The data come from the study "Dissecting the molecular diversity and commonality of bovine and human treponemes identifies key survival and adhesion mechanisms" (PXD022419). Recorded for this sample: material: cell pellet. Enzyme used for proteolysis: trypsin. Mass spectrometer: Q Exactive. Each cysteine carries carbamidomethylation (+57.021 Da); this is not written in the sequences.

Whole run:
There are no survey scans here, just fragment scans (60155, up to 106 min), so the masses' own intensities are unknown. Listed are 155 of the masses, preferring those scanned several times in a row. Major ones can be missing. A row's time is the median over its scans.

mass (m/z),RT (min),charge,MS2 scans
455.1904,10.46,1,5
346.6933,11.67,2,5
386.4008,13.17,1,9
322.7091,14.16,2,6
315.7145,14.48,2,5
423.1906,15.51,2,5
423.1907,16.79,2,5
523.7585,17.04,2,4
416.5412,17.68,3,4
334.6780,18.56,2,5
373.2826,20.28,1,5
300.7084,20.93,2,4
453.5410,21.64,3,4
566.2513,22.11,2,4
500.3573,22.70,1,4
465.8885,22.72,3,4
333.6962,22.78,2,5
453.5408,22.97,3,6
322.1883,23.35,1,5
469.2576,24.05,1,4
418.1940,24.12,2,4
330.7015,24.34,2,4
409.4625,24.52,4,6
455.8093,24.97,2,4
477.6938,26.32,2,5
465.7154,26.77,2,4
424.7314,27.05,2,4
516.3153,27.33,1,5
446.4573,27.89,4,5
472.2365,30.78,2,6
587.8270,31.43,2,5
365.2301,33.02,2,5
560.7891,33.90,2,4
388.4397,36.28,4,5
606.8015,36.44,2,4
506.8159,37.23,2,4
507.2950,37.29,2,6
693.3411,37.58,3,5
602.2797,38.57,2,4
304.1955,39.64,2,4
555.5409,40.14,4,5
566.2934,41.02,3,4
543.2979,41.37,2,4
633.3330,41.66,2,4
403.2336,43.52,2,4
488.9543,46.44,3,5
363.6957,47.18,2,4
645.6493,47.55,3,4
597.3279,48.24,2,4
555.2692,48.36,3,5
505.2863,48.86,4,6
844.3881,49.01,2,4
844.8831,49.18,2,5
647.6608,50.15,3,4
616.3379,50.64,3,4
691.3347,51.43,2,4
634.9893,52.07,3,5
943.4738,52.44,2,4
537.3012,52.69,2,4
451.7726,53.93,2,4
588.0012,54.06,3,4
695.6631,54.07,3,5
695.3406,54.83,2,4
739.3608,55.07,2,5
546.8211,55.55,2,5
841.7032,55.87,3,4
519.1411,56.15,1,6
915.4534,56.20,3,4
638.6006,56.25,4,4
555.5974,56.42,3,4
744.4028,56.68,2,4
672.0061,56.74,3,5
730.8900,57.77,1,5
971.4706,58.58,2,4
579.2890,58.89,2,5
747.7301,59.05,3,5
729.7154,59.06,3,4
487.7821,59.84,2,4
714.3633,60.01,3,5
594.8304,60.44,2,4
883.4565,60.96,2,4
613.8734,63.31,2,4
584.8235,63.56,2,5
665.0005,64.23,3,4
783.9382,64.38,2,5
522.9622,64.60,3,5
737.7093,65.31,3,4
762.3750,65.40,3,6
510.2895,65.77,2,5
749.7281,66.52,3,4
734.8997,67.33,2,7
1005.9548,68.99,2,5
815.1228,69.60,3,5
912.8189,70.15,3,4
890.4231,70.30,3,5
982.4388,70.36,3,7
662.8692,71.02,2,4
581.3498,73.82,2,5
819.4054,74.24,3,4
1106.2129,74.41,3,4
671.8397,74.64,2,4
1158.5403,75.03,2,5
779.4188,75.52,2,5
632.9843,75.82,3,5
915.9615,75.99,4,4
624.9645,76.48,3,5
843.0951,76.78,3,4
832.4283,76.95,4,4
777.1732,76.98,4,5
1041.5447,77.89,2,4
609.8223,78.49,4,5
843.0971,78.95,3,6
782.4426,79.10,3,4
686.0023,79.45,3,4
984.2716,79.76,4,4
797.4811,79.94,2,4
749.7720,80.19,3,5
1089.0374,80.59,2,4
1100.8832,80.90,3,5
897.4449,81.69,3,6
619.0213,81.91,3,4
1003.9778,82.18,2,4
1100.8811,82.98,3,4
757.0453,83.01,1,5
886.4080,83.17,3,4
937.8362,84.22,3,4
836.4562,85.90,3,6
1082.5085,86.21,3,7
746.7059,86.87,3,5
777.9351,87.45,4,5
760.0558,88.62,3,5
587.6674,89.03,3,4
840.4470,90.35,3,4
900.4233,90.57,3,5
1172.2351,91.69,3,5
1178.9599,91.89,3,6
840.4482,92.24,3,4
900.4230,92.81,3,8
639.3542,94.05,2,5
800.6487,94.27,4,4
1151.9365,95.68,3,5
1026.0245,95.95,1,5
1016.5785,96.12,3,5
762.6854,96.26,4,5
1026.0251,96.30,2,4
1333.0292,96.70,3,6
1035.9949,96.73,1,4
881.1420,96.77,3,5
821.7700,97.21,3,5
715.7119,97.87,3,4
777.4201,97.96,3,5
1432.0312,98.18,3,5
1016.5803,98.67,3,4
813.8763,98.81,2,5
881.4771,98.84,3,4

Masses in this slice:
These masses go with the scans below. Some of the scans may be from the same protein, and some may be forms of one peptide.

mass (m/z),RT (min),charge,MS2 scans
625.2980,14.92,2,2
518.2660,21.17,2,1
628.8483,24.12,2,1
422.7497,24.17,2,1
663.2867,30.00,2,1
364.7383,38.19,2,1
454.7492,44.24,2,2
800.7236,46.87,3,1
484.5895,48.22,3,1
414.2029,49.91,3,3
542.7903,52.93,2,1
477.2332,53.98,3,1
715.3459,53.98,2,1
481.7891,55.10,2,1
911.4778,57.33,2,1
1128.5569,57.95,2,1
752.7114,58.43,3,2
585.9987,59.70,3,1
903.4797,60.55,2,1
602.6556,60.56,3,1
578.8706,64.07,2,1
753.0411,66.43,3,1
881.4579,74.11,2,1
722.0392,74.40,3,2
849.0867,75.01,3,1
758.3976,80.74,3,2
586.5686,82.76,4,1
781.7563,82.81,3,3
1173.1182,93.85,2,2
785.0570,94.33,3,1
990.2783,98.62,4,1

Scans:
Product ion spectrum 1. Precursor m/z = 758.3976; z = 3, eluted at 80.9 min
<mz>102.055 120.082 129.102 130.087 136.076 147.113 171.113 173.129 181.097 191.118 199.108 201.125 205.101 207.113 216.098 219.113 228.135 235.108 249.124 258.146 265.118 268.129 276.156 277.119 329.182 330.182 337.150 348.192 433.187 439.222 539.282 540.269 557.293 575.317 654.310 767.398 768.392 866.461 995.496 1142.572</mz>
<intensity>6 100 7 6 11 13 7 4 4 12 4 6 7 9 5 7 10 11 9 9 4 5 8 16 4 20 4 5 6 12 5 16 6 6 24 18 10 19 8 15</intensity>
Putative peptide: FSIINPTSSLAFEVLNTYEK, probability 0.99
Protein: HEAT repeat domain-containing protein (FUT82_09015, A0A0B7GSG4, Treponema phagedenis)
Peak assignments: y1 (147.113); y2 (276.156); y3 (439.222); y4 (540.269); y5 (654.310); y6 (767.398); y7 (866.461); y8 (995.496); y9 (1142.572); b2 (235.108); b3 (348.192); b5 (575.317); y1-H2O (129.102); y1-NH3 (130.087); y2-H2O (258.146); b3-H2O (330.182); a2 (207.113); int. PT-CO (171.113); int. SI-CO (173.129); int. PT-H2O (181.097); int. AF-CO (191.118); int. PT (199.108); int. SI (201.125); int. NT (216.098); int. AF (219.113); int. IN (228.135); int. FE-CO (249.124); int. TY (265.118); int. FE (277.119); int. LNT (329.182); int. PTSSLA (557.293); E immonium (102.055); F immonium (120.082); Y immonium (136.076)

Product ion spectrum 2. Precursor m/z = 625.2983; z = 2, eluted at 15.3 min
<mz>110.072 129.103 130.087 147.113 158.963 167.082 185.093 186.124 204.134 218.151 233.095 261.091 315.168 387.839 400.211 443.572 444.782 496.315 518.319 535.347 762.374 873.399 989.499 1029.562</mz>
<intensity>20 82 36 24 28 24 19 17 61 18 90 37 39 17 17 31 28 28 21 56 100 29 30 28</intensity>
Putative peptide: EMVQSEGRDAK, probability 0.90
Protein: HEAT repeat domain-containing protein (FUT82_09015, A0A0B7GSG4, Treponema phagedenis)
Peak assignments: y1 (147.113); y2 (218.151); y7 (762.374); y9 (989.499); b2 (261.091); y1-H2O (129.103); y1-NH3 (130.087); y3-H2O (315.168); y8-NH3 (873.399); a2 (233.095)

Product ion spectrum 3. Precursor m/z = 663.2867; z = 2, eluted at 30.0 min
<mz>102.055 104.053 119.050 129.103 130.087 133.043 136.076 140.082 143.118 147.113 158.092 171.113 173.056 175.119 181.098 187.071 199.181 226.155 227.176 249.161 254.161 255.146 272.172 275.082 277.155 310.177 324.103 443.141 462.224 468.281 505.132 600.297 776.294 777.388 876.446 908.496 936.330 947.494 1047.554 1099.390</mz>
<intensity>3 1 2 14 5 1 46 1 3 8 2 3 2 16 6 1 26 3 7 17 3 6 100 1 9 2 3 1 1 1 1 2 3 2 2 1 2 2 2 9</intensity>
Putative peptide: IIYCNCDDPR, probability 0.99
Protein: Modification methylase EcoRI (ecoRIM, A0A0B7GPN7, Treponema phagedenis)
Peak assignments: y1 (175.119); y2 (272.172); y6 (776.294); y7 (936.330); y8 (1099.390); b2 (227.176); y1-NH3 (158.092); y2-H2O (254.161); y2-NH3 (255.146); a2 (199.181); int. IY-CO (249.161); int. CN (275.082); int. IY (277.155); int. YC (324.103); int. NCDD (505.132); C(cam) immonium (133.043); Y immonium (136.076)

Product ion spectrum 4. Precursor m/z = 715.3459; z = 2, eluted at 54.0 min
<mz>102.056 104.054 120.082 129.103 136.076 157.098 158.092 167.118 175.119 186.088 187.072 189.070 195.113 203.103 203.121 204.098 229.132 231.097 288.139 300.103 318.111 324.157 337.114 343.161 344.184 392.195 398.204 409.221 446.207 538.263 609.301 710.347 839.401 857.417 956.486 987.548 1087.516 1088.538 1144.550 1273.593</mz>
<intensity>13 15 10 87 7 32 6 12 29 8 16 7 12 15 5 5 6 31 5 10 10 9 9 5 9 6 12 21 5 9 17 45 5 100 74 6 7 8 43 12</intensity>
Putative peptide: GVEGMVFTAEYAR, probability 0.99
Protein: CTP synthase (pyrG, A0A0B7GX09, Treponema phagedenis)
Peak assignments: y1 (175.119); y3 (409.221); y4 (538.263); y5 (609.301); y6 (710.347); y7 (857.417); y8 (956.486); y10 (1144.550); y11 (1273.593); b2 (157.098); b4 (343.161); y1-NH3 (158.092); y2-NH3 (229.132); y3-NH3 (392.195); y7-H2O (839.401); a2 (129.103); int. EG (187.072); int. GM (189.070); int. GMV (288.139); int. EGM-H2O (300.103); int. EGM (318.111); E immonium (102.056); M immonium (104.054); F immonium (120.082); Y immonium (136.076)

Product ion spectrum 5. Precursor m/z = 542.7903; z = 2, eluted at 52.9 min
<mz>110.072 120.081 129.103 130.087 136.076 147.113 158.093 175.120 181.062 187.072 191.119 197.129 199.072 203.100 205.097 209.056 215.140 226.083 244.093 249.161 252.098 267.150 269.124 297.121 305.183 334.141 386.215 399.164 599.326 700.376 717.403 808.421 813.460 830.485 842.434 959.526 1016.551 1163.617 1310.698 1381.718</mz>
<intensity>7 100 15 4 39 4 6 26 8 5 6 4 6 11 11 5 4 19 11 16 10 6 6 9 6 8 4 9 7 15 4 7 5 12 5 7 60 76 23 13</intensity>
Putative peptide: YLFDIQTGK, probability 0.90
Protein: GNAT family N-acetyltransferase (FUT82_04495, A0AAE6M8A4, Treponema phagedenis)
Peak assignments: y1 (147.113); y3 (305.183); y7 (808.421); y1-H2O (129.103); y1-NH3 (130.087); a2 (249.161); F immonium (120.081); Y immonium (136.076)
Likely interfering peptide: ENAFFGEITAVRDR [z=3] - y1 (175.120); b2 (244.093); y6 (717.403); y7 (830.485); y8 (959.526); y9 (1016.551); y10 (1163.617); y12 (1381.718)

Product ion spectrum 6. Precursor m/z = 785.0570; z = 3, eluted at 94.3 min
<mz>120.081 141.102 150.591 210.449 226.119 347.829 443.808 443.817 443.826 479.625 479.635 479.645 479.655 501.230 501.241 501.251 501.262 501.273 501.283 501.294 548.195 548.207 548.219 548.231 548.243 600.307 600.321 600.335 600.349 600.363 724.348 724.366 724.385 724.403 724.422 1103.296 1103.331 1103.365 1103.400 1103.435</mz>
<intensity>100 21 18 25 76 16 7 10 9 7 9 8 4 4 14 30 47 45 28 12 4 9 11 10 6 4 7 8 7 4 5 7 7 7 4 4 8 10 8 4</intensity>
Putative peptide: LWMGVMPMGFDILFDVPQEK, probability 0.60; or something else, probability 0.40
Protein: Modification methylase EcoRI (ecoRIM, A0A0B7GPN7, Treponema phagedenis), if the peptide is right
Peak assignments: y4 (501.262); y5 (600.335); int. PMGFD (548.219); F immonium (120.081)

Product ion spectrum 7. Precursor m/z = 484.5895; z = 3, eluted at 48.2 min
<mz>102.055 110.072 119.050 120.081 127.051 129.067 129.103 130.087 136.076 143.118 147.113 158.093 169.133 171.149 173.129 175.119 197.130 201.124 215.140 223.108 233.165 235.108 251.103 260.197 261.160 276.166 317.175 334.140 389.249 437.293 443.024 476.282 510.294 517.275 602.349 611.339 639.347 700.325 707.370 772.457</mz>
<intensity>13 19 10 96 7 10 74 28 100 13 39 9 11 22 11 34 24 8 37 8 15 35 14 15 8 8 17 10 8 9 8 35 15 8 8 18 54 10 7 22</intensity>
Putative peptide: GNDGKDLIYSLTR, probability 0.95
Protein: Modification methylase EcoRI (ecoRIM, A0A0B7GPN7, Treponema phagedenis)
Peak assignments: y1 (175.119); y2 (276.166); y3 (389.249); y4 (476.282); y5 (639.347); b7 (700.325); y1-NH3 (158.093); Y immonium (136.076)

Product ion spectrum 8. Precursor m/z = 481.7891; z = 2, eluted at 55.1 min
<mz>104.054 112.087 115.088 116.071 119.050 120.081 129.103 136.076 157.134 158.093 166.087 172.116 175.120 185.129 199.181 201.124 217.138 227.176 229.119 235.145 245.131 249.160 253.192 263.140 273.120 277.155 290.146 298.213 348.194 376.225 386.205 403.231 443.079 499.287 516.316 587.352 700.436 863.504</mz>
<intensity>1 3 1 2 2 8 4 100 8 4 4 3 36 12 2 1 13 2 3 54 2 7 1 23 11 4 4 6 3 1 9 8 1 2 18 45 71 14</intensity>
Putative peptide: VYLAILDR, probability 0.99
Protein: CTP synthase (pyrG, A0A0B7GX09, Treponema phagedenis)
Peak assignments: y1 (175.120); y2 (290.146); y3 (403.231); y4 (516.316); y5 (587.352); y6 (700.436); y7 (863.504); b2 (263.140); b3 (376.225); y1-NH3 (158.093); y2-NH3 (273.120); y3-NH3 (386.205); y4-NH3 (499.287); b2-H2O (245.131); a2 (235.145); int. LA-CO (157.134); int. LA (185.129); int. IL-CO (199.181); int. LD-CO (201.124); int. IL (227.176); int. LD (229.119); int. YL-CO (249.160); int. YL (277.155); int. LAI (298.213); int. YLA (348.194); R-NH3 immonium (112.087); Y immonium (136.076)

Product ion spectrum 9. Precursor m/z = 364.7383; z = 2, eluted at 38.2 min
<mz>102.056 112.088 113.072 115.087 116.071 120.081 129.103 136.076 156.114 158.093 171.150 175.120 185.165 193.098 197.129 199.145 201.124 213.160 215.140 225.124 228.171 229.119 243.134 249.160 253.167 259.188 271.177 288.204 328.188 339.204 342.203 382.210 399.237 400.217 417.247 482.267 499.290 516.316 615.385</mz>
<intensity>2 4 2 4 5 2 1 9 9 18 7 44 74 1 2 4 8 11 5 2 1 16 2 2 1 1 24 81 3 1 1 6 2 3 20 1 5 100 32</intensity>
Putative peptide: no peptide assigned

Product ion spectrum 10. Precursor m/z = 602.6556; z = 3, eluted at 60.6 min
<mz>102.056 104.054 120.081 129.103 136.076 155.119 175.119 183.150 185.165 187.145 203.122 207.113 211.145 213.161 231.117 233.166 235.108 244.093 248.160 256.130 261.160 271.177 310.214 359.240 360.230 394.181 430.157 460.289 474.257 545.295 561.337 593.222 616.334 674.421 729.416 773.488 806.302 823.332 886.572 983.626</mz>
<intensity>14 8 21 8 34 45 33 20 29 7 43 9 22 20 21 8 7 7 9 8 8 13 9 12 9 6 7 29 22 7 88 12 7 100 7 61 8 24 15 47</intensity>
Putative peptide: VMYADNEPLVITTAIR, probability 0.99
Protein: HEAT repeat domain-containing protein (FUT82_09015, A0A0B7GSG4, Treponema phagedenis)
Peak assignments: y1 (175.119); y3 (359.240); y4 (460.289); y5 (561.337); y6 (674.421); y7 (773.488); y8 (886.572); y9 (983.626); b2 (231.117); b3 (394.181); b7 (823.332); y2-NH3 (271.177); b7-NH3 (806.302); a2 (203.122); int. PL-CO (183.150); int. YA-CO (207.113); int. PL (211.145); int. YA (235.108); int. NE (244.093); int. PLV (310.214); int. ADNE (430.157); E immonium (102.056); M immonium (104.054); Y immonium (136.076)
Likely interfering peptide: VLFLIAAPETK [z=2] - b2 (213.161); y2 (248.160); b3 (360.230); y4 (474.257); y5 (545.295); y6 (616.334); y7 (729.416)

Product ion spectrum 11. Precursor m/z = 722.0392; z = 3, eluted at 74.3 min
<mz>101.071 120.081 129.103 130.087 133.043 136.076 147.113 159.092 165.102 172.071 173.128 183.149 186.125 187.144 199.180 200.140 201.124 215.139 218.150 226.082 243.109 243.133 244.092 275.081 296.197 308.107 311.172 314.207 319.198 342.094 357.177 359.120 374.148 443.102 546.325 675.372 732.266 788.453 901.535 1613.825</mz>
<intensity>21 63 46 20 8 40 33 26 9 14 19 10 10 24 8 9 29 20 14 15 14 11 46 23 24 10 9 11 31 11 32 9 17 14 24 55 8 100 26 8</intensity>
Putative peptide: LSLFCNVDQDAIIENLTAK, probability 0.99
Protein: CTP synthase (pyrG, A0A0B7GX09, Treponema phagedenis)
Peak assignments: y1 (147.113); y2 (218.150); y3 (319.198); y5 (546.325); y6 (675.372); y7 (788.453); y8 (901.535); b2 (201.124); b3 (314.207); y1-H2O (129.103); y1-NH3 (130.087); y2-H2O (200.140); b3-H2O (296.197); a2 (173.128); int. LT-CO (187.144); int. LT (215.139); int. IE (243.133); int. DQ (244.092); int. CN (275.081); int. FC (308.107); int. IEN (357.177); int. DQD (359.120); int. CNV (374.148); Q immonium (101.071); F immonium (120.081); C(cam) immonium (133.043)

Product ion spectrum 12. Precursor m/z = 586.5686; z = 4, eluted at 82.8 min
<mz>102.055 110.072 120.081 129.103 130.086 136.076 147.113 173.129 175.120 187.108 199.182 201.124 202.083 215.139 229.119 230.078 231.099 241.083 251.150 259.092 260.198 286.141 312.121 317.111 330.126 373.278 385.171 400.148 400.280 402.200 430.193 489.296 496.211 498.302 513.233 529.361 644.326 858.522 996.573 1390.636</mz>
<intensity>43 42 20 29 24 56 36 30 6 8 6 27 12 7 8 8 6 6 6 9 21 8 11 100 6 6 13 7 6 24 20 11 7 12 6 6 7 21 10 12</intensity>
Putative peptide: SNDIITVEEAYLHSIEGVIIK, probability 0.99
Protein: HEAT repeat domain-containing protein (FUT82_09015, A0A0B7GSG4, Treponema phagedenis)
Peak assignments: y1 (147.113); y2 (260.198); y3 (373.278); y8 (858.522); y9^2+ (498.302); b2 (202.083); b3 (317.111); b4 (430.193); b6 (644.326); y1-H2O (129.103); y1-NH3 (130.086); y9-H2O^2+ (489.296); a4 (402.200); int. TV-CO (173.129); int. TV (201.124); int. IT (215.139); int. DI (229.119); int. ND (230.078); int. EE-CO (231.099); int. EE-H2O (241.083); int. LH (251.150); int. EE (259.092); int. EGV (286.141); E immonium (102.055); H immonium (110.072); Y immonium (136.076)

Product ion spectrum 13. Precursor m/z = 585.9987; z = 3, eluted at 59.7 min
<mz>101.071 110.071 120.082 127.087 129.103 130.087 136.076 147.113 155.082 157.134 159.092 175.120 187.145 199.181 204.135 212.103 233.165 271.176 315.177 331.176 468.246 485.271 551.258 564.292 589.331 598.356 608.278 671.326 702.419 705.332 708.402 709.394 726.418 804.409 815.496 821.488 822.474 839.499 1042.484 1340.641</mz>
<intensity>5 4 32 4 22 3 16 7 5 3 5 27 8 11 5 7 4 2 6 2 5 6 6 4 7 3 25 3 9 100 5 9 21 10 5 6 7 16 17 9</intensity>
Putative peptide: QLKDVAAIIVPGGFGDR, probability 0.99
Protein: CTP synthase (pyrG, A0A0B7GX09, Treponema phagedenis)
Peak assignments: y1 (175.120); y5 (551.258); y6 (608.278); y7 (705.332); y8 (804.409); b4 (485.271); b7 (726.418); b8 (839.499); b4-NH3 (468.246); b7-H2O (708.402); b7-NH3 (709.394); b8-H2O (821.488); b8-NH3 (822.474); a1 (101.071); int. PG-CO (127.087); int. PG (155.082); int. PGG (212.103); F immonium (120.082)

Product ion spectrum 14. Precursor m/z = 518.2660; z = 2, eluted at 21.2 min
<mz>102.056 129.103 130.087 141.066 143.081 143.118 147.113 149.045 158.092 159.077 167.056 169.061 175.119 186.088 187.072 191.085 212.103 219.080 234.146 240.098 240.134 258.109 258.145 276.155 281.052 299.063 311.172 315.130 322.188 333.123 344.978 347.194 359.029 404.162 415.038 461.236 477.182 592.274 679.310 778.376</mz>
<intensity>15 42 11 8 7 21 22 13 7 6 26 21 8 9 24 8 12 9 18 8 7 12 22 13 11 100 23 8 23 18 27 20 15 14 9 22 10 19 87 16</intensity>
Putative peptide: KLQGDGDFR, probability 0.75; or MSLELNAEK selected as M+1, probability 0.10; or something else, probability 0.15
The fragments do not clearly separate these candidates.
Protein: Modification methylase EcoRI (ecoRIM, A0A0B7GPN7, Treponema phagedenis), if the peptide is right
Peak assignments under the best match: y1 (175.119); y2 (322.188); y1-NH3 (158.092)

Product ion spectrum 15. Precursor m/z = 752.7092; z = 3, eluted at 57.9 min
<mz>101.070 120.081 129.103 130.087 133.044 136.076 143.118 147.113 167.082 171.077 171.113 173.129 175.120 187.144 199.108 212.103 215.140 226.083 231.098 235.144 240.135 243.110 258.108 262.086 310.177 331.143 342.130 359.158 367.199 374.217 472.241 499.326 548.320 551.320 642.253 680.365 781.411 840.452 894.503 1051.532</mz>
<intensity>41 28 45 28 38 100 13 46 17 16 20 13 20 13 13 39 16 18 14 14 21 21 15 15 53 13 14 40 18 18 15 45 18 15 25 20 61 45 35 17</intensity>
Putative peptide: LGLCTCSINQNTLTEQIYK, probability 0.90
Protein: CTP synthase (pyrG, A0A0B7GX09, Treponema phagedenis)
Peak assignments: y1 (147.113); y2 (310.177); y4 (551.320); y5 (680.365); y6 (781.411); y7 (894.503); b2 (171.113); y1-H2O (129.103); y1-NH3 (130.087); a2 (143.118); int. GLC (331.143); int. TEQ (359.158); int. LTEQ (472.241); Q immonium (101.070); C(cam) immonium (133.044); Y immonium (136.076)

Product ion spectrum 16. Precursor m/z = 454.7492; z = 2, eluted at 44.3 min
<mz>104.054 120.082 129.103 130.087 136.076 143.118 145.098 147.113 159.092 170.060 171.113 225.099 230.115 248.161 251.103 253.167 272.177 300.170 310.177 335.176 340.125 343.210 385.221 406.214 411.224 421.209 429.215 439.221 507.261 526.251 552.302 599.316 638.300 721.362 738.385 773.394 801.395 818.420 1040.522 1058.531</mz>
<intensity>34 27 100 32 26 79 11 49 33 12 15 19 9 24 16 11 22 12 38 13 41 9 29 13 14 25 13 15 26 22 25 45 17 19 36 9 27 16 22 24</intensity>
Putative peptide: AVWIEYK, probability 0.99
Protein: Modification methylase EcoRI (ecoRIM, A0A0B7GPN7, Treponema phagedenis)
Peak assignments: y1 (147.113); y2 (310.177); y3 (439.221); y4 (552.302); y5 (738.385); b2 (171.113); b5 (599.316); y1-H2O (129.103); y1-NH3 (130.087); y3-H2O (421.209); y5-NH3 (721.362); a2 (143.118); int. WI-CO (272.177); int. WI (300.170); int. WIE (429.215); Y immonium (136.076); W immonium (159.092)
Likely interfering peptide: IRDVDMAKEMVDYTK [z=4] - y2 (248.161); b3 (385.221); y3 (411.224); y4 (526.251); b7 (801.395); b9 (1058.531)

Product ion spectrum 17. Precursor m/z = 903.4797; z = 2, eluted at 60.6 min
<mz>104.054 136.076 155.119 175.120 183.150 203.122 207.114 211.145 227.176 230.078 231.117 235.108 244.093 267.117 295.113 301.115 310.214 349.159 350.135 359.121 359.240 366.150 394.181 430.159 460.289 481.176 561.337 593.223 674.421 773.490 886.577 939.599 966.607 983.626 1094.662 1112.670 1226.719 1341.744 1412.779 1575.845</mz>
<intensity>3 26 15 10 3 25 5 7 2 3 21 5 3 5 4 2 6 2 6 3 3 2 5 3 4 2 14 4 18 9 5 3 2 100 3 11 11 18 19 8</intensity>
The same neutral mass as scan 10, in a different charge state and at about the same time. Shared peaks include that scan's y1, y3, y4, y5, y6, y7, y8 and y9.
Putative peptide: VMYADNEPLVITTAIR, probability 0.99
Protein: HEAT repeat domain-containing protein (FUT82_09015, A0A0B7GSG4, Treponema phagedenis)
Peak assignments: y1 (175.120); y3 (359.240); y4 (460.289); y5 (561.337); y6 (674.421); y7 (773.490); y8 (886.577); y9 (983.626); y10 (1112.670); y11 (1226.719); y12 (1341.744); y13 (1412.779); y14 (1575.845); b2 (231.117); b3 (394.181); y9-NH3 (966.607); y10-H2O (1094.662); a2 (203.122); int. PL-CO (183.150); int. YA-CO (207.114); int. PL (211.145); int. DN (230.078); int. YA (235.108); int. NE (244.093); int. MY-CO (267.117); int. MY (295.113); int. ADN (301.115); int. PLV (310.214); int. YAD (350.135); int. DNE (359.121); int. MYA (366.150); int. ADNE (430.159); int. MYAD (481.176); M immonium (104.054); Y immonium (136.076)

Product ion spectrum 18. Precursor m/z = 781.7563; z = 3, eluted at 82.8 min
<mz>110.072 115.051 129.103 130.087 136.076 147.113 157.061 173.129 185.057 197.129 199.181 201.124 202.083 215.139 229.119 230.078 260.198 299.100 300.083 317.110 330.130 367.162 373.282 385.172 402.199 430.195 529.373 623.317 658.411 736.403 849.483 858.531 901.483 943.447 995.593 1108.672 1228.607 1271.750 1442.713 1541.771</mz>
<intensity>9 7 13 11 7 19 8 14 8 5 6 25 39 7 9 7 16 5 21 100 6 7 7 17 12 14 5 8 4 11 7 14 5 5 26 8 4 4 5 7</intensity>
Same neutral mass as scan 12, in a different charge state and at about the same time. Recurring here: that scan's b2, b3, b4, y1, y2, y3 and y8.
Putative peptide: SNDIITVEEAYLHSIEGVIIK, probability 0.99
Protein: HEAT repeat domain-containing protein (FUT82_09015, A0A0B7GSG4, Treponema phagedenis)
Peak assignments: y1 (147.113); y2 (260.198); y3 (373.282); y5 (529.373); y6 (658.411); y8 (858.531); y9 (995.593); y10 (1108.672); y11 (1271.750); b2 (202.083); b3 (317.110); b4 (430.195); y1-H2O (129.103); y1-NH3 (130.087); b2-NH3 (185.057); b3-H2O (299.100); b3-NH3 (300.083); a4 (402.199); int. TV-CO (173.129); int. IT-H2O (197.129); int. TV (201.124); int. IT (215.139); int. DI (229.119); int. ND (230.078); int. EEA (330.130); H immonium (110.072); Y immonium (136.076)

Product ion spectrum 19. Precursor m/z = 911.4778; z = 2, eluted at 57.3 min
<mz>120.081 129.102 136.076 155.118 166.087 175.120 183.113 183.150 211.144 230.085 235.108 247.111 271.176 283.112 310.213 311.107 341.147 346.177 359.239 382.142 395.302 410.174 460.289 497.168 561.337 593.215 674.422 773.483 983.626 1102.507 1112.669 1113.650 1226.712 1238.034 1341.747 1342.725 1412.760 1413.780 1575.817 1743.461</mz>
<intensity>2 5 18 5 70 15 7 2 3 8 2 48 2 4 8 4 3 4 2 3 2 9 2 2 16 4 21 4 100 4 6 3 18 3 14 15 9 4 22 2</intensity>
Relative to scan 10, this peptide measures about 16.00 Da heavier. Recurring here: that scan's y1, y3, y4, y5, y6, y7 and y9. Shifted by that mass: scan 10's b2 to 247.111, b3 to 410.174.
Putative peptide: VM(ox)YADNEPLVITTAIR, probability 0.99
Protein: HEAT repeat domain-containing protein (FUT82_09015, A0A0B7GSG4, Treponema phagedenis)
Peak assignments: y1 (175.120); y3 (359.239); y4 (460.289); y5 (561.337); y6 (674.422); y7 (773.483); y9 (983.626); y10 (1112.669); y11 (1226.712); y12 (1341.747); y13 (1412.760); y14 (1575.817); b2 (247.111); b3 (410.174); y2-NH3 (271.176); b2-CH4SO (183.113); b3-CH4SO (346.177); int. PL-CO (183.150); int. PL (211.144); int. YA (235.108); int. M(ox)Y-CO (283.112); int. PLV (310.213); int. M(ox)Y (311.107); int. NEP (341.147); int. M(ox)YA (382.142); int. M(ox)YAD (497.168); Y immonium (136.076)

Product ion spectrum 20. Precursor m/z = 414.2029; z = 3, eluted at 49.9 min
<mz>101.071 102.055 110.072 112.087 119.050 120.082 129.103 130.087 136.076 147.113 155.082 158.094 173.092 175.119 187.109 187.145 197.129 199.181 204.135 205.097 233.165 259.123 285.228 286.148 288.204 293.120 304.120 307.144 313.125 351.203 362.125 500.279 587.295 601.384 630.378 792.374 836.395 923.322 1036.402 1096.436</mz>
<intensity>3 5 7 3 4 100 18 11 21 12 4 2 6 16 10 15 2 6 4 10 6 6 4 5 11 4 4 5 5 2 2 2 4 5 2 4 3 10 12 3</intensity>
Putative peptide: no confident match

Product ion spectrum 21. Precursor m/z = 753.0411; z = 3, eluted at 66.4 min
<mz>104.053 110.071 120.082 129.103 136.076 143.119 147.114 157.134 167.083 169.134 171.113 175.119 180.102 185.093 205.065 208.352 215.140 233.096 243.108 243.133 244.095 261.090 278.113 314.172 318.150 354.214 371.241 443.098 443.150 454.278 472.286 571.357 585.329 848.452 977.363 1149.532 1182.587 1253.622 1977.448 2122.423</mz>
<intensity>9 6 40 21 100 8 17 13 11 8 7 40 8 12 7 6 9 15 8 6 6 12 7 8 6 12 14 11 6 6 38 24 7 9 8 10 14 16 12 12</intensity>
Putative peptide: EMIEAIM(ox)GIAGNYNYVTPVR, probability 0.90
Protein: HEAT repeat domain-containing protein (FUT82_09015, A0A0B7GSG4, Treponema phagedenis)
Peak assignments: y1 (175.119); y3 (371.241); y4 (472.286); y5 (571.357); y7 (848.452); y10 (1182.587); y11 (1253.622); b2 (261.090); y3-NH3 (354.214); y4-H2O (454.278); a2 (233.096); int. GI-CO (143.119); int. GI (171.113); int. M(ox)G (205.065); int. IE-CO (215.140); int. AGN (243.108); int. IE (243.133); int. NY (278.113); int. IEA (314.172); int. IM(ox)G (318.150); M immonium (104.053); Y immonium (136.076)

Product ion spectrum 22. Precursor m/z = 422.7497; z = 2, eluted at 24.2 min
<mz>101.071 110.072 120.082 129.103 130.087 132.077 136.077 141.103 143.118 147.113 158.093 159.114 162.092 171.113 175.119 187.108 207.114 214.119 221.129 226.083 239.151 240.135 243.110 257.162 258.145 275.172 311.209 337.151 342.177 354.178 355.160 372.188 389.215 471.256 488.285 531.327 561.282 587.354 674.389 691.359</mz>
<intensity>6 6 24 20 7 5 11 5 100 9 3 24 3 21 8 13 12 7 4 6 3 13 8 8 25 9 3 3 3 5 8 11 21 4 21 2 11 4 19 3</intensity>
Putative peptide: GLSVVNQK, probability 0.99
Protein: CTP synthase (pyrG, A0A0B7GX09, Treponema phagedenis)
Peak assignments: y1 (147.113); y2 (275.172); y3 (389.215); y4 (488.285); y5 (587.354); y6 (674.389); b2 (171.113); b3 (258.145); y1-H2O (129.103); y1-NH3 (130.087); y2-H2O (257.162); y3-NH3 (372.188); y4-NH3 (471.256); b3-H2O (240.135); a2 (143.118); int. SV-CO (159.114); int. SV (187.108); int. VN (214.119); int. NQ (243.110); int. VNQ (342.177); Q immonium (101.071)

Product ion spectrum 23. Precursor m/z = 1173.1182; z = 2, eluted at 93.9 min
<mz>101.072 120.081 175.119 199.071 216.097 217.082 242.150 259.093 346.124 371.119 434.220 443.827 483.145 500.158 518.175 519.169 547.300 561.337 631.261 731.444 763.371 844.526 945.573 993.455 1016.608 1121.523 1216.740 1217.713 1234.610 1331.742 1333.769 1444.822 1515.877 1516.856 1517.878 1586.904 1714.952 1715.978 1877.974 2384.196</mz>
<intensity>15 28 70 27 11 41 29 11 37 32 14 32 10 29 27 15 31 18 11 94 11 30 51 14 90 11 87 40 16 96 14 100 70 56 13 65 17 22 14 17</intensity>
Putative peptide: GDSEEIQAALDSLATIGLSTVVR, probability 0.99
Protein: HEAT repeat domain-containing protein (FUT82_09015, A0A0B7GSG4, Treponema phagedenis)
Peak assignments: y1 (175.119); y5 (561.337); y7 (731.444); y8 (844.526); y9 (945.573); y10 (1016.608); y12 (1216.740); y13 (1331.742); y14 (1444.822); y15 (1515.877); y16 (1586.904); y17 (1714.952); b5 (518.175); b6 (631.261); b4-H2O (371.119); b5-H2O (500.158); int. SE-H2O (199.071); int. SE (217.082); int. IQ (242.150); int. EE (259.093); int. SEE (346.124); Q immonium (101.072)

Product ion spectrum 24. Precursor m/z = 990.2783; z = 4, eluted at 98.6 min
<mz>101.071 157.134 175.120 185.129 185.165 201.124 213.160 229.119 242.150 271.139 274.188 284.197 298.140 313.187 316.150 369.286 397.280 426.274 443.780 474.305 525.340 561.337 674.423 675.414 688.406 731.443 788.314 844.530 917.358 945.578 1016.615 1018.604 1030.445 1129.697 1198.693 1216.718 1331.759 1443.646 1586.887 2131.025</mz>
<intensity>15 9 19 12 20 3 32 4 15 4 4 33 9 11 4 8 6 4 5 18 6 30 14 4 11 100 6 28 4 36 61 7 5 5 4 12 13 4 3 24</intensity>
Against scan 23, this peptide measures about 1612.86 Da heavier. The peaks in common include that scan's y1, y5, y7, y8, y9, y10, y12 and y13. Shifted by that mass: that scan's b5 to 2131.025 (b20 here).
Putative peptide: LVALQYIENAVEGGRGDSEEIQAALDSLATIGLSTVVR, probability 0.99
Protein: HEAT repeat domain-containing protein (FUT82_09015, A0A0B7GSG4, Treponema phagedenis)
Peak assignments: y1 (175.120); y2 (274.188); y4 (474.305); y5 (561.337); y6 (674.423); y7 (731.443); y8 (844.530); y9 (945.578); y10 (1016.615); y11 (1129.697); y12 (1216.718); y13 (1331.759); b2 (213.160); b3 (284.197); b4 (397.280); b5 (525.340); b6 (688.406); b20 (2131.025); a2 (185.165); a4 (369.286); int. AL-CO (157.134); int. AL (185.129); int. SL (201.124); int. VE (229.119); int. LQ (242.150); int. QAA (271.139); int. LDS-H2O (298.140); int. ALQ (313.187); int. LDS (316.150); Q immonium (101.071)

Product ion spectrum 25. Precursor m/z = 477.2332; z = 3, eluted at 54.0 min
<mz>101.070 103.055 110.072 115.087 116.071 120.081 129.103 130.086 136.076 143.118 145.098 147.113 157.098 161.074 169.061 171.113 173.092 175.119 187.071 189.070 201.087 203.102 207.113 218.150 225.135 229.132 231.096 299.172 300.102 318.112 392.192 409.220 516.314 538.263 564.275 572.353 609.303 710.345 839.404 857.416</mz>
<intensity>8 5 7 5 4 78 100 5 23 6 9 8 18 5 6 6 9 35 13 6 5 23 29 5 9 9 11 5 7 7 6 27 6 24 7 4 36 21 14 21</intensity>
The same neutral mass as scan 4, in a different charge state and at about the same time. The peaks in common include scan 4's b2, y1, y3, y4, y5, y6 and y7.
Putative peptide: GVEGMVFTAEYAR, probability 0.99
Protein: CTP synthase (pyrG, A0A0B7GX09, Treponema phagedenis)
Peak assignments: y1 (175.119); y3 (409.220); y4 (538.263); y5 (609.303); y6 (710.345); y7 (857.416); b2 (157.098); y2-NH3 (229.132); y3-NH3 (392.192); y7-H2O (839.404); a2 (129.103); int. TA-CO (145.098); int. GM-CO (161.074); int. EG-H2O (169.061); int. TA (173.092); int. EG (187.071); int. GM (189.070); int. AE (201.087); int. EGM-H2O (300.102); int. EGM (318.112); F immonium (120.081); Y immonium (136.076)

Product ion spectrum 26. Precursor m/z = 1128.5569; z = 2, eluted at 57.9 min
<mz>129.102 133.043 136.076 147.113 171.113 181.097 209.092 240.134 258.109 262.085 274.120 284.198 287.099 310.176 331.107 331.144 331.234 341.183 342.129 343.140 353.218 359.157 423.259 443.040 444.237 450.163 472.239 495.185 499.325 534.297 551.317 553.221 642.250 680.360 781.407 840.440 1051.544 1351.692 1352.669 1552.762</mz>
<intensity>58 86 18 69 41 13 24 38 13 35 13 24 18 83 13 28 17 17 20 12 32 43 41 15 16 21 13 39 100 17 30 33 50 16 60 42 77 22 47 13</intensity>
Same neutral mass as scan 15, in a different charge state and at about the same time. The peaks in common include that scan's b2, y1, y2, y4, y5 and y6.
Putative peptide: LGLCTCSINQNTLTEQIYK, probability 0.99
Protein: CTP synthase (pyrG, A0A0B7GX09, Treponema phagedenis)
Peak assignments: y1 (147.113); y2 (310.176); y3 (423.259); y4 (551.317); y5 (680.360); y6 (781.407); y11 (1351.692); b2 (171.113); b3 (284.198); y1-H2O (129.102); y4-NH3 (534.297); int. GLC (331.144); int. TEQ (359.157); int. LTEQ (472.239); C(cam) immonium (133.043); Y immonium (136.076)
Likely interfering peptide: EPDGNFPTVSYPNPEDPAALK [z=2] - y3 (331.234); b3 (342.129); y5 (499.325); y10 (1051.544)

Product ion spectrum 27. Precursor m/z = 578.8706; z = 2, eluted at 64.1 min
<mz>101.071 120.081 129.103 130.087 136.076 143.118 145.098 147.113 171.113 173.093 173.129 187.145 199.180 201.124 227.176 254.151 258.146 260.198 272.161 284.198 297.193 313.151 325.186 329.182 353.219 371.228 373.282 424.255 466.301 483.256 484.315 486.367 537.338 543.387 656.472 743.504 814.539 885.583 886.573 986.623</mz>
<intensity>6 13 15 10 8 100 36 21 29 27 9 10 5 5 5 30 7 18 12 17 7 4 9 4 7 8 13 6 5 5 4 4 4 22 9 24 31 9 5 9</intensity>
Putative peptide: GITAASIGLLLK, probability 0.99
Protein: CTP synthase (pyrG, A0A0B7GX09, Treponema phagedenis)
Peak assignments: y1 (147.113); y2 (260.198); y3 (373.282); y4 (486.367); y5 (543.387); y6 (656.472); y7 (743.504); y8 (814.539); y9 (885.583); y10 (986.623); b2 (171.113); b3 (272.161); y1-H2O (129.103); y1-NH3 (130.087); b3-H2O (254.151); b4-H2O (325.186); b6-H2O (483.256); a2 (143.118); int. TA-CO (145.098); int. TA (173.093); int. SI-CO (173.129); int. LL-CO (199.180); int. SI (201.124); int. LL (227.176); int. SIG (258.146); int. IGL (284.198); int. ASIG (329.182); int. SIGL (371.228)

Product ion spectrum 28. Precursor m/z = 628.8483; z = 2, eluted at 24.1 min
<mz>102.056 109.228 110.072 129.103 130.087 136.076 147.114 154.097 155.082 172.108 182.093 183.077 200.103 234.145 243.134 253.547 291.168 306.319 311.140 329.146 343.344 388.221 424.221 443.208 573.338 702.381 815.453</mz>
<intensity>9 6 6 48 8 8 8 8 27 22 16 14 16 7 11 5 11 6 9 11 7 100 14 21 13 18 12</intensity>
Putative peptide: QAELLEGKPGSK, probability 0.99
Protein: Modification methylase EcoRI (ecoRIM, A0A0B7GPN7, Treponema phagedenis)
Peak assignments: y1 (147.114); y2 (234.145); y3 (291.168); y4 (388.221); y6 (573.338); y7 (702.381); b2 (200.103); b3 (329.146); y1-H2O (129.103); y1-NH3 (130.087); b2-H2O (182.093); b2-NH3 (183.077); b3-H2O (311.140); b4-H2O (424.221); a2 (172.108); int. PG (155.082); int. EL (243.134); E immonium (102.056)

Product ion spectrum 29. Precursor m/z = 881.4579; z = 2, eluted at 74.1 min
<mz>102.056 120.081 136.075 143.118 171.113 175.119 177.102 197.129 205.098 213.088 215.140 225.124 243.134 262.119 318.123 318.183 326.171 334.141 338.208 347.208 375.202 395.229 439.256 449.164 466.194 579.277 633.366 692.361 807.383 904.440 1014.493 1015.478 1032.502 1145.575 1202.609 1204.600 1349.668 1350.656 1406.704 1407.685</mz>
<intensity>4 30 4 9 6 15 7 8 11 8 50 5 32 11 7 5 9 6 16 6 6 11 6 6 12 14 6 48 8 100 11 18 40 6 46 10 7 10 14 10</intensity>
Putative peptide: ELLGFGIQPDIIMCR, probability 0.99
Protein: CTP synthase (pyrG, A0A0B7GX09, Treponema phagedenis)
Peak assignments: y1 (175.119); y3 (466.194); y4 (579.277); y5 (692.361); y6 (807.383); y7 (904.440); y8 (1032.502); y9 (1145.575); y10 (1202.609); y11 (1349.668); y12 (1406.704); b2 (243.134); y2-NH3 (318.123); y3-NH3 (449.164); y8-H2O (1014.493); y8-NH3 (1015.478); b2-H2O (225.124); b3-H2O (338.208); b4-H2O (395.229); a1 (102.056); a2 (215.140); int. LG-CO (143.118); int. LG (171.113); int. GF-CO (177.102); int. GF (205.098); int. PD (213.088); int. GFG (262.119); int. LGF (318.183); int. PDI (326.171); int. LGFG (375.202); int. PDII (439.256); F immonium (120.081)

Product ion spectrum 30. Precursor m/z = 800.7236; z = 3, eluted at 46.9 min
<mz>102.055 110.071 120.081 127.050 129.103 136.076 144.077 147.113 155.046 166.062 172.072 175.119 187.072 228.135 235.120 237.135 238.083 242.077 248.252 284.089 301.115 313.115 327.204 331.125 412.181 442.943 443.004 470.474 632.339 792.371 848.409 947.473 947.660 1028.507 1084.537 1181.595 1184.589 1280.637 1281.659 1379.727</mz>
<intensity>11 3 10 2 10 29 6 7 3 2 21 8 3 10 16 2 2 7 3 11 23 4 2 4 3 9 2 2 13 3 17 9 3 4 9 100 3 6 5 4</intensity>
Putative peptide: NGEYDGGTVQVVPHVTDEIQSR, probability 0.90
Protein: CTP synthase (pyrG, A0A0B7GX09, Treponema phagedenis)
Peak assignments: y1 (175.119); y5 (632.339); y7 (848.409); y8 (947.473); y9 (1084.537); y10 (1181.595); y11 (1280.637); y12 (1379.727); b2 (172.072); b3 (301.115); b2-NH3 (155.046); b3-NH3 (284.089); a2 (144.077); int. GE (187.072); int. VQ (228.135); int. PH (235.120); int. HV (237.135); int. VQV (327.204); int. DGGT (331.125); E immonium (102.055); H immonium (110.071); Y immonium (136.076)

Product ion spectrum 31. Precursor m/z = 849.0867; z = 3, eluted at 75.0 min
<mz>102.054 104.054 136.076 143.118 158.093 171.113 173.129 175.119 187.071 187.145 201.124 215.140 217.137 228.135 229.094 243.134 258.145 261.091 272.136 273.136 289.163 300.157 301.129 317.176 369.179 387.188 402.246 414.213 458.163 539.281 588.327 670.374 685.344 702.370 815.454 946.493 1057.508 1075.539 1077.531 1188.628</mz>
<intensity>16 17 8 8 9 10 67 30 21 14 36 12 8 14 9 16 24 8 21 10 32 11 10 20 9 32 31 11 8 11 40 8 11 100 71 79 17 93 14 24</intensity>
Putative peptide: SLGEIGINNNDETIEMINWINR, probability 0.99
Protein: HEAT repeat domain-containing protein (FUT82_09015, A0A0B7GSG4, Treponema phagedenis)
Peak assignments: y1 (175.119); y2 (289.163); y3 (402.246); y4 (588.327); y5 (702.370); y6 (815.454); y7 (946.493); y8 (1075.539); y9 (1188.628); b2 (201.124); b3 (258.145); b4 (387.188); b7 (670.374); y1-NH3 (158.093); y2-NH3 (272.136); y5-NH3 (685.344); b4-H2O (369.179); b6-H2O (539.281); a2 (173.129); int. LG-CO (143.118); int. LG (171.113); int. GE (187.071); int. TI-CO (187.145); int. TI (215.140); int. IN (228.135); int. NN (229.094); int. EI (243.134); int. EM (261.091); int. NW-CO (273.136); int. LGE (300.157); int. NW (301.129); int. INW (414.213); int. NNND (458.163); E immonium (102.054); M immonium (104.054)

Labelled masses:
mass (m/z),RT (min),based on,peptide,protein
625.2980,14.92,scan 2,EMVQSEGRDAK,HEAT repeat domain-containing protein (A0A0B7GSG4)
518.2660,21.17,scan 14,KLQGDGDFR (uncertain),"ecoRIM, if the peptide is right"
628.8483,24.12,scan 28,QAELLEGKPGSK,ecoRIM
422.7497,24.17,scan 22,GLSVVNQK,pyrG
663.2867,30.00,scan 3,IIYCNCDDPR,ecoRIM
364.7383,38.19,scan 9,unknown,-
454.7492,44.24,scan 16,AVWIEYK,ecoRIM
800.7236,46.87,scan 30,NGEYDGGTVQVVPHVTDEIQSR,pyrG
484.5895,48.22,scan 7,GNDGKDLIYSLTR,ecoRIM
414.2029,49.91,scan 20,unknown,-
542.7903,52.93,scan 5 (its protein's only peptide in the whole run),YLFDIQTGK,GNAT family N-acetyltransferase (A0AAE6M8A4) (rests on one peptide)
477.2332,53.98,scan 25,GVEGMVFTAEYAR,pyrG
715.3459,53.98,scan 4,GVEGMVFTAEYAR,pyrG
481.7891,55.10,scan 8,VYLAILDR,pyrG
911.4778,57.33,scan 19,VM(ox)YADNEPLVITTAIR,HEAT repeat domain-containing protein (A0A0B7GSG4)
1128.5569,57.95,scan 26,LGLCTCSINQNTLTEQIYK,pyrG
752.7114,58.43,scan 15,LGLCTCSINQNTLTEQIYK,pyrG
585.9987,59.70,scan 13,QLKDVAAIIVPGGFGDR,pyrG
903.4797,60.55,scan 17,VMYADNEPLVITTAIR,HEAT repeat domain-containing protein (A0A0B7GSG4)
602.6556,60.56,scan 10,VMYADNEPLVITTAIR,HEAT repeat domain-containing protein (A0A0B7GSG4)
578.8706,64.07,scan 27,GITAASIGLLLK,pyrG
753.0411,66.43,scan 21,EMIEAIM(ox)GIAGNYNYVTPVR,HEAT repeat domain-containing protein (A0A0B7GSG4)
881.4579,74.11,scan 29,ELLGFGIQPDIIMCR,pyrG
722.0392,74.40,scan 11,LSLFCNVDQDAIIENLTAK,pyrG
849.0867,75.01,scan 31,SLGEIGINNNDETIEMINWINR,HEAT repeat domain-containing protein (A0A0B7GSG4)
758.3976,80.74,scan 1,FSIINPTSSLAFEVLNTYEK,HEAT repeat domain-containing protein (A0A0B7GSG4)
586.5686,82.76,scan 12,SNDIITVEEAYLHSIEGVIIK,HEAT repeat domain-containing protein (A0A0B7GSG4)
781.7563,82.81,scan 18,SNDIITVEEAYLHSIEGVIIK,HEAT repeat domain-containing protein (A0A0B7GSG4)
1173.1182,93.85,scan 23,GDSEEIQAALDSLATIGLSTVVR,HEAT repeat domain-containing protein (A0A0B7GSG4)
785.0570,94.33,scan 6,LWMGVMPMGFDILFDVPQEK (uncertain),"ecoRIM, if the peptide is right"
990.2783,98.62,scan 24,LVALQYIENAVEGGRGDSEEIQAALDSLATIGLSTVVR,HEAT repeat domain-containing protein (A0A0B7GSG4)

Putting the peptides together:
- Scans 1, 2, 10, 12, 17, 18, 19, 21, 23, 24 and 31: 8 peptides of HEAT repeat domain-containing protein (FUT82_09015, A0A0B7GSG4, Treponema phagedenis). These scans cover residues 36-105, 140-177, 179-198 and 208-227 of its 242 residues.
- Scans 3, 7, 16 and 28: 4 peptides of Modification methylase EcoRI (ecoRIM, A0A0B7GPN7, Treponema phagedenis). These scans cover residues 47-56, 97-103, 206-217 and 305-317 of its 356 residues. Scans 6 and 14 may belong here too.
- Scans 4, 8, 11, 13, 15, 22, 25, 26, 27, 29 and 30: 9 peptides of CTP synthase (pyrG, A0A0B7GX09, Treponema phagedenis). These scans cover residues 19-30, 33-40, 95-102, 105-126, 199-213, 226-244, 344-373 and 434-452 of its 535 residues.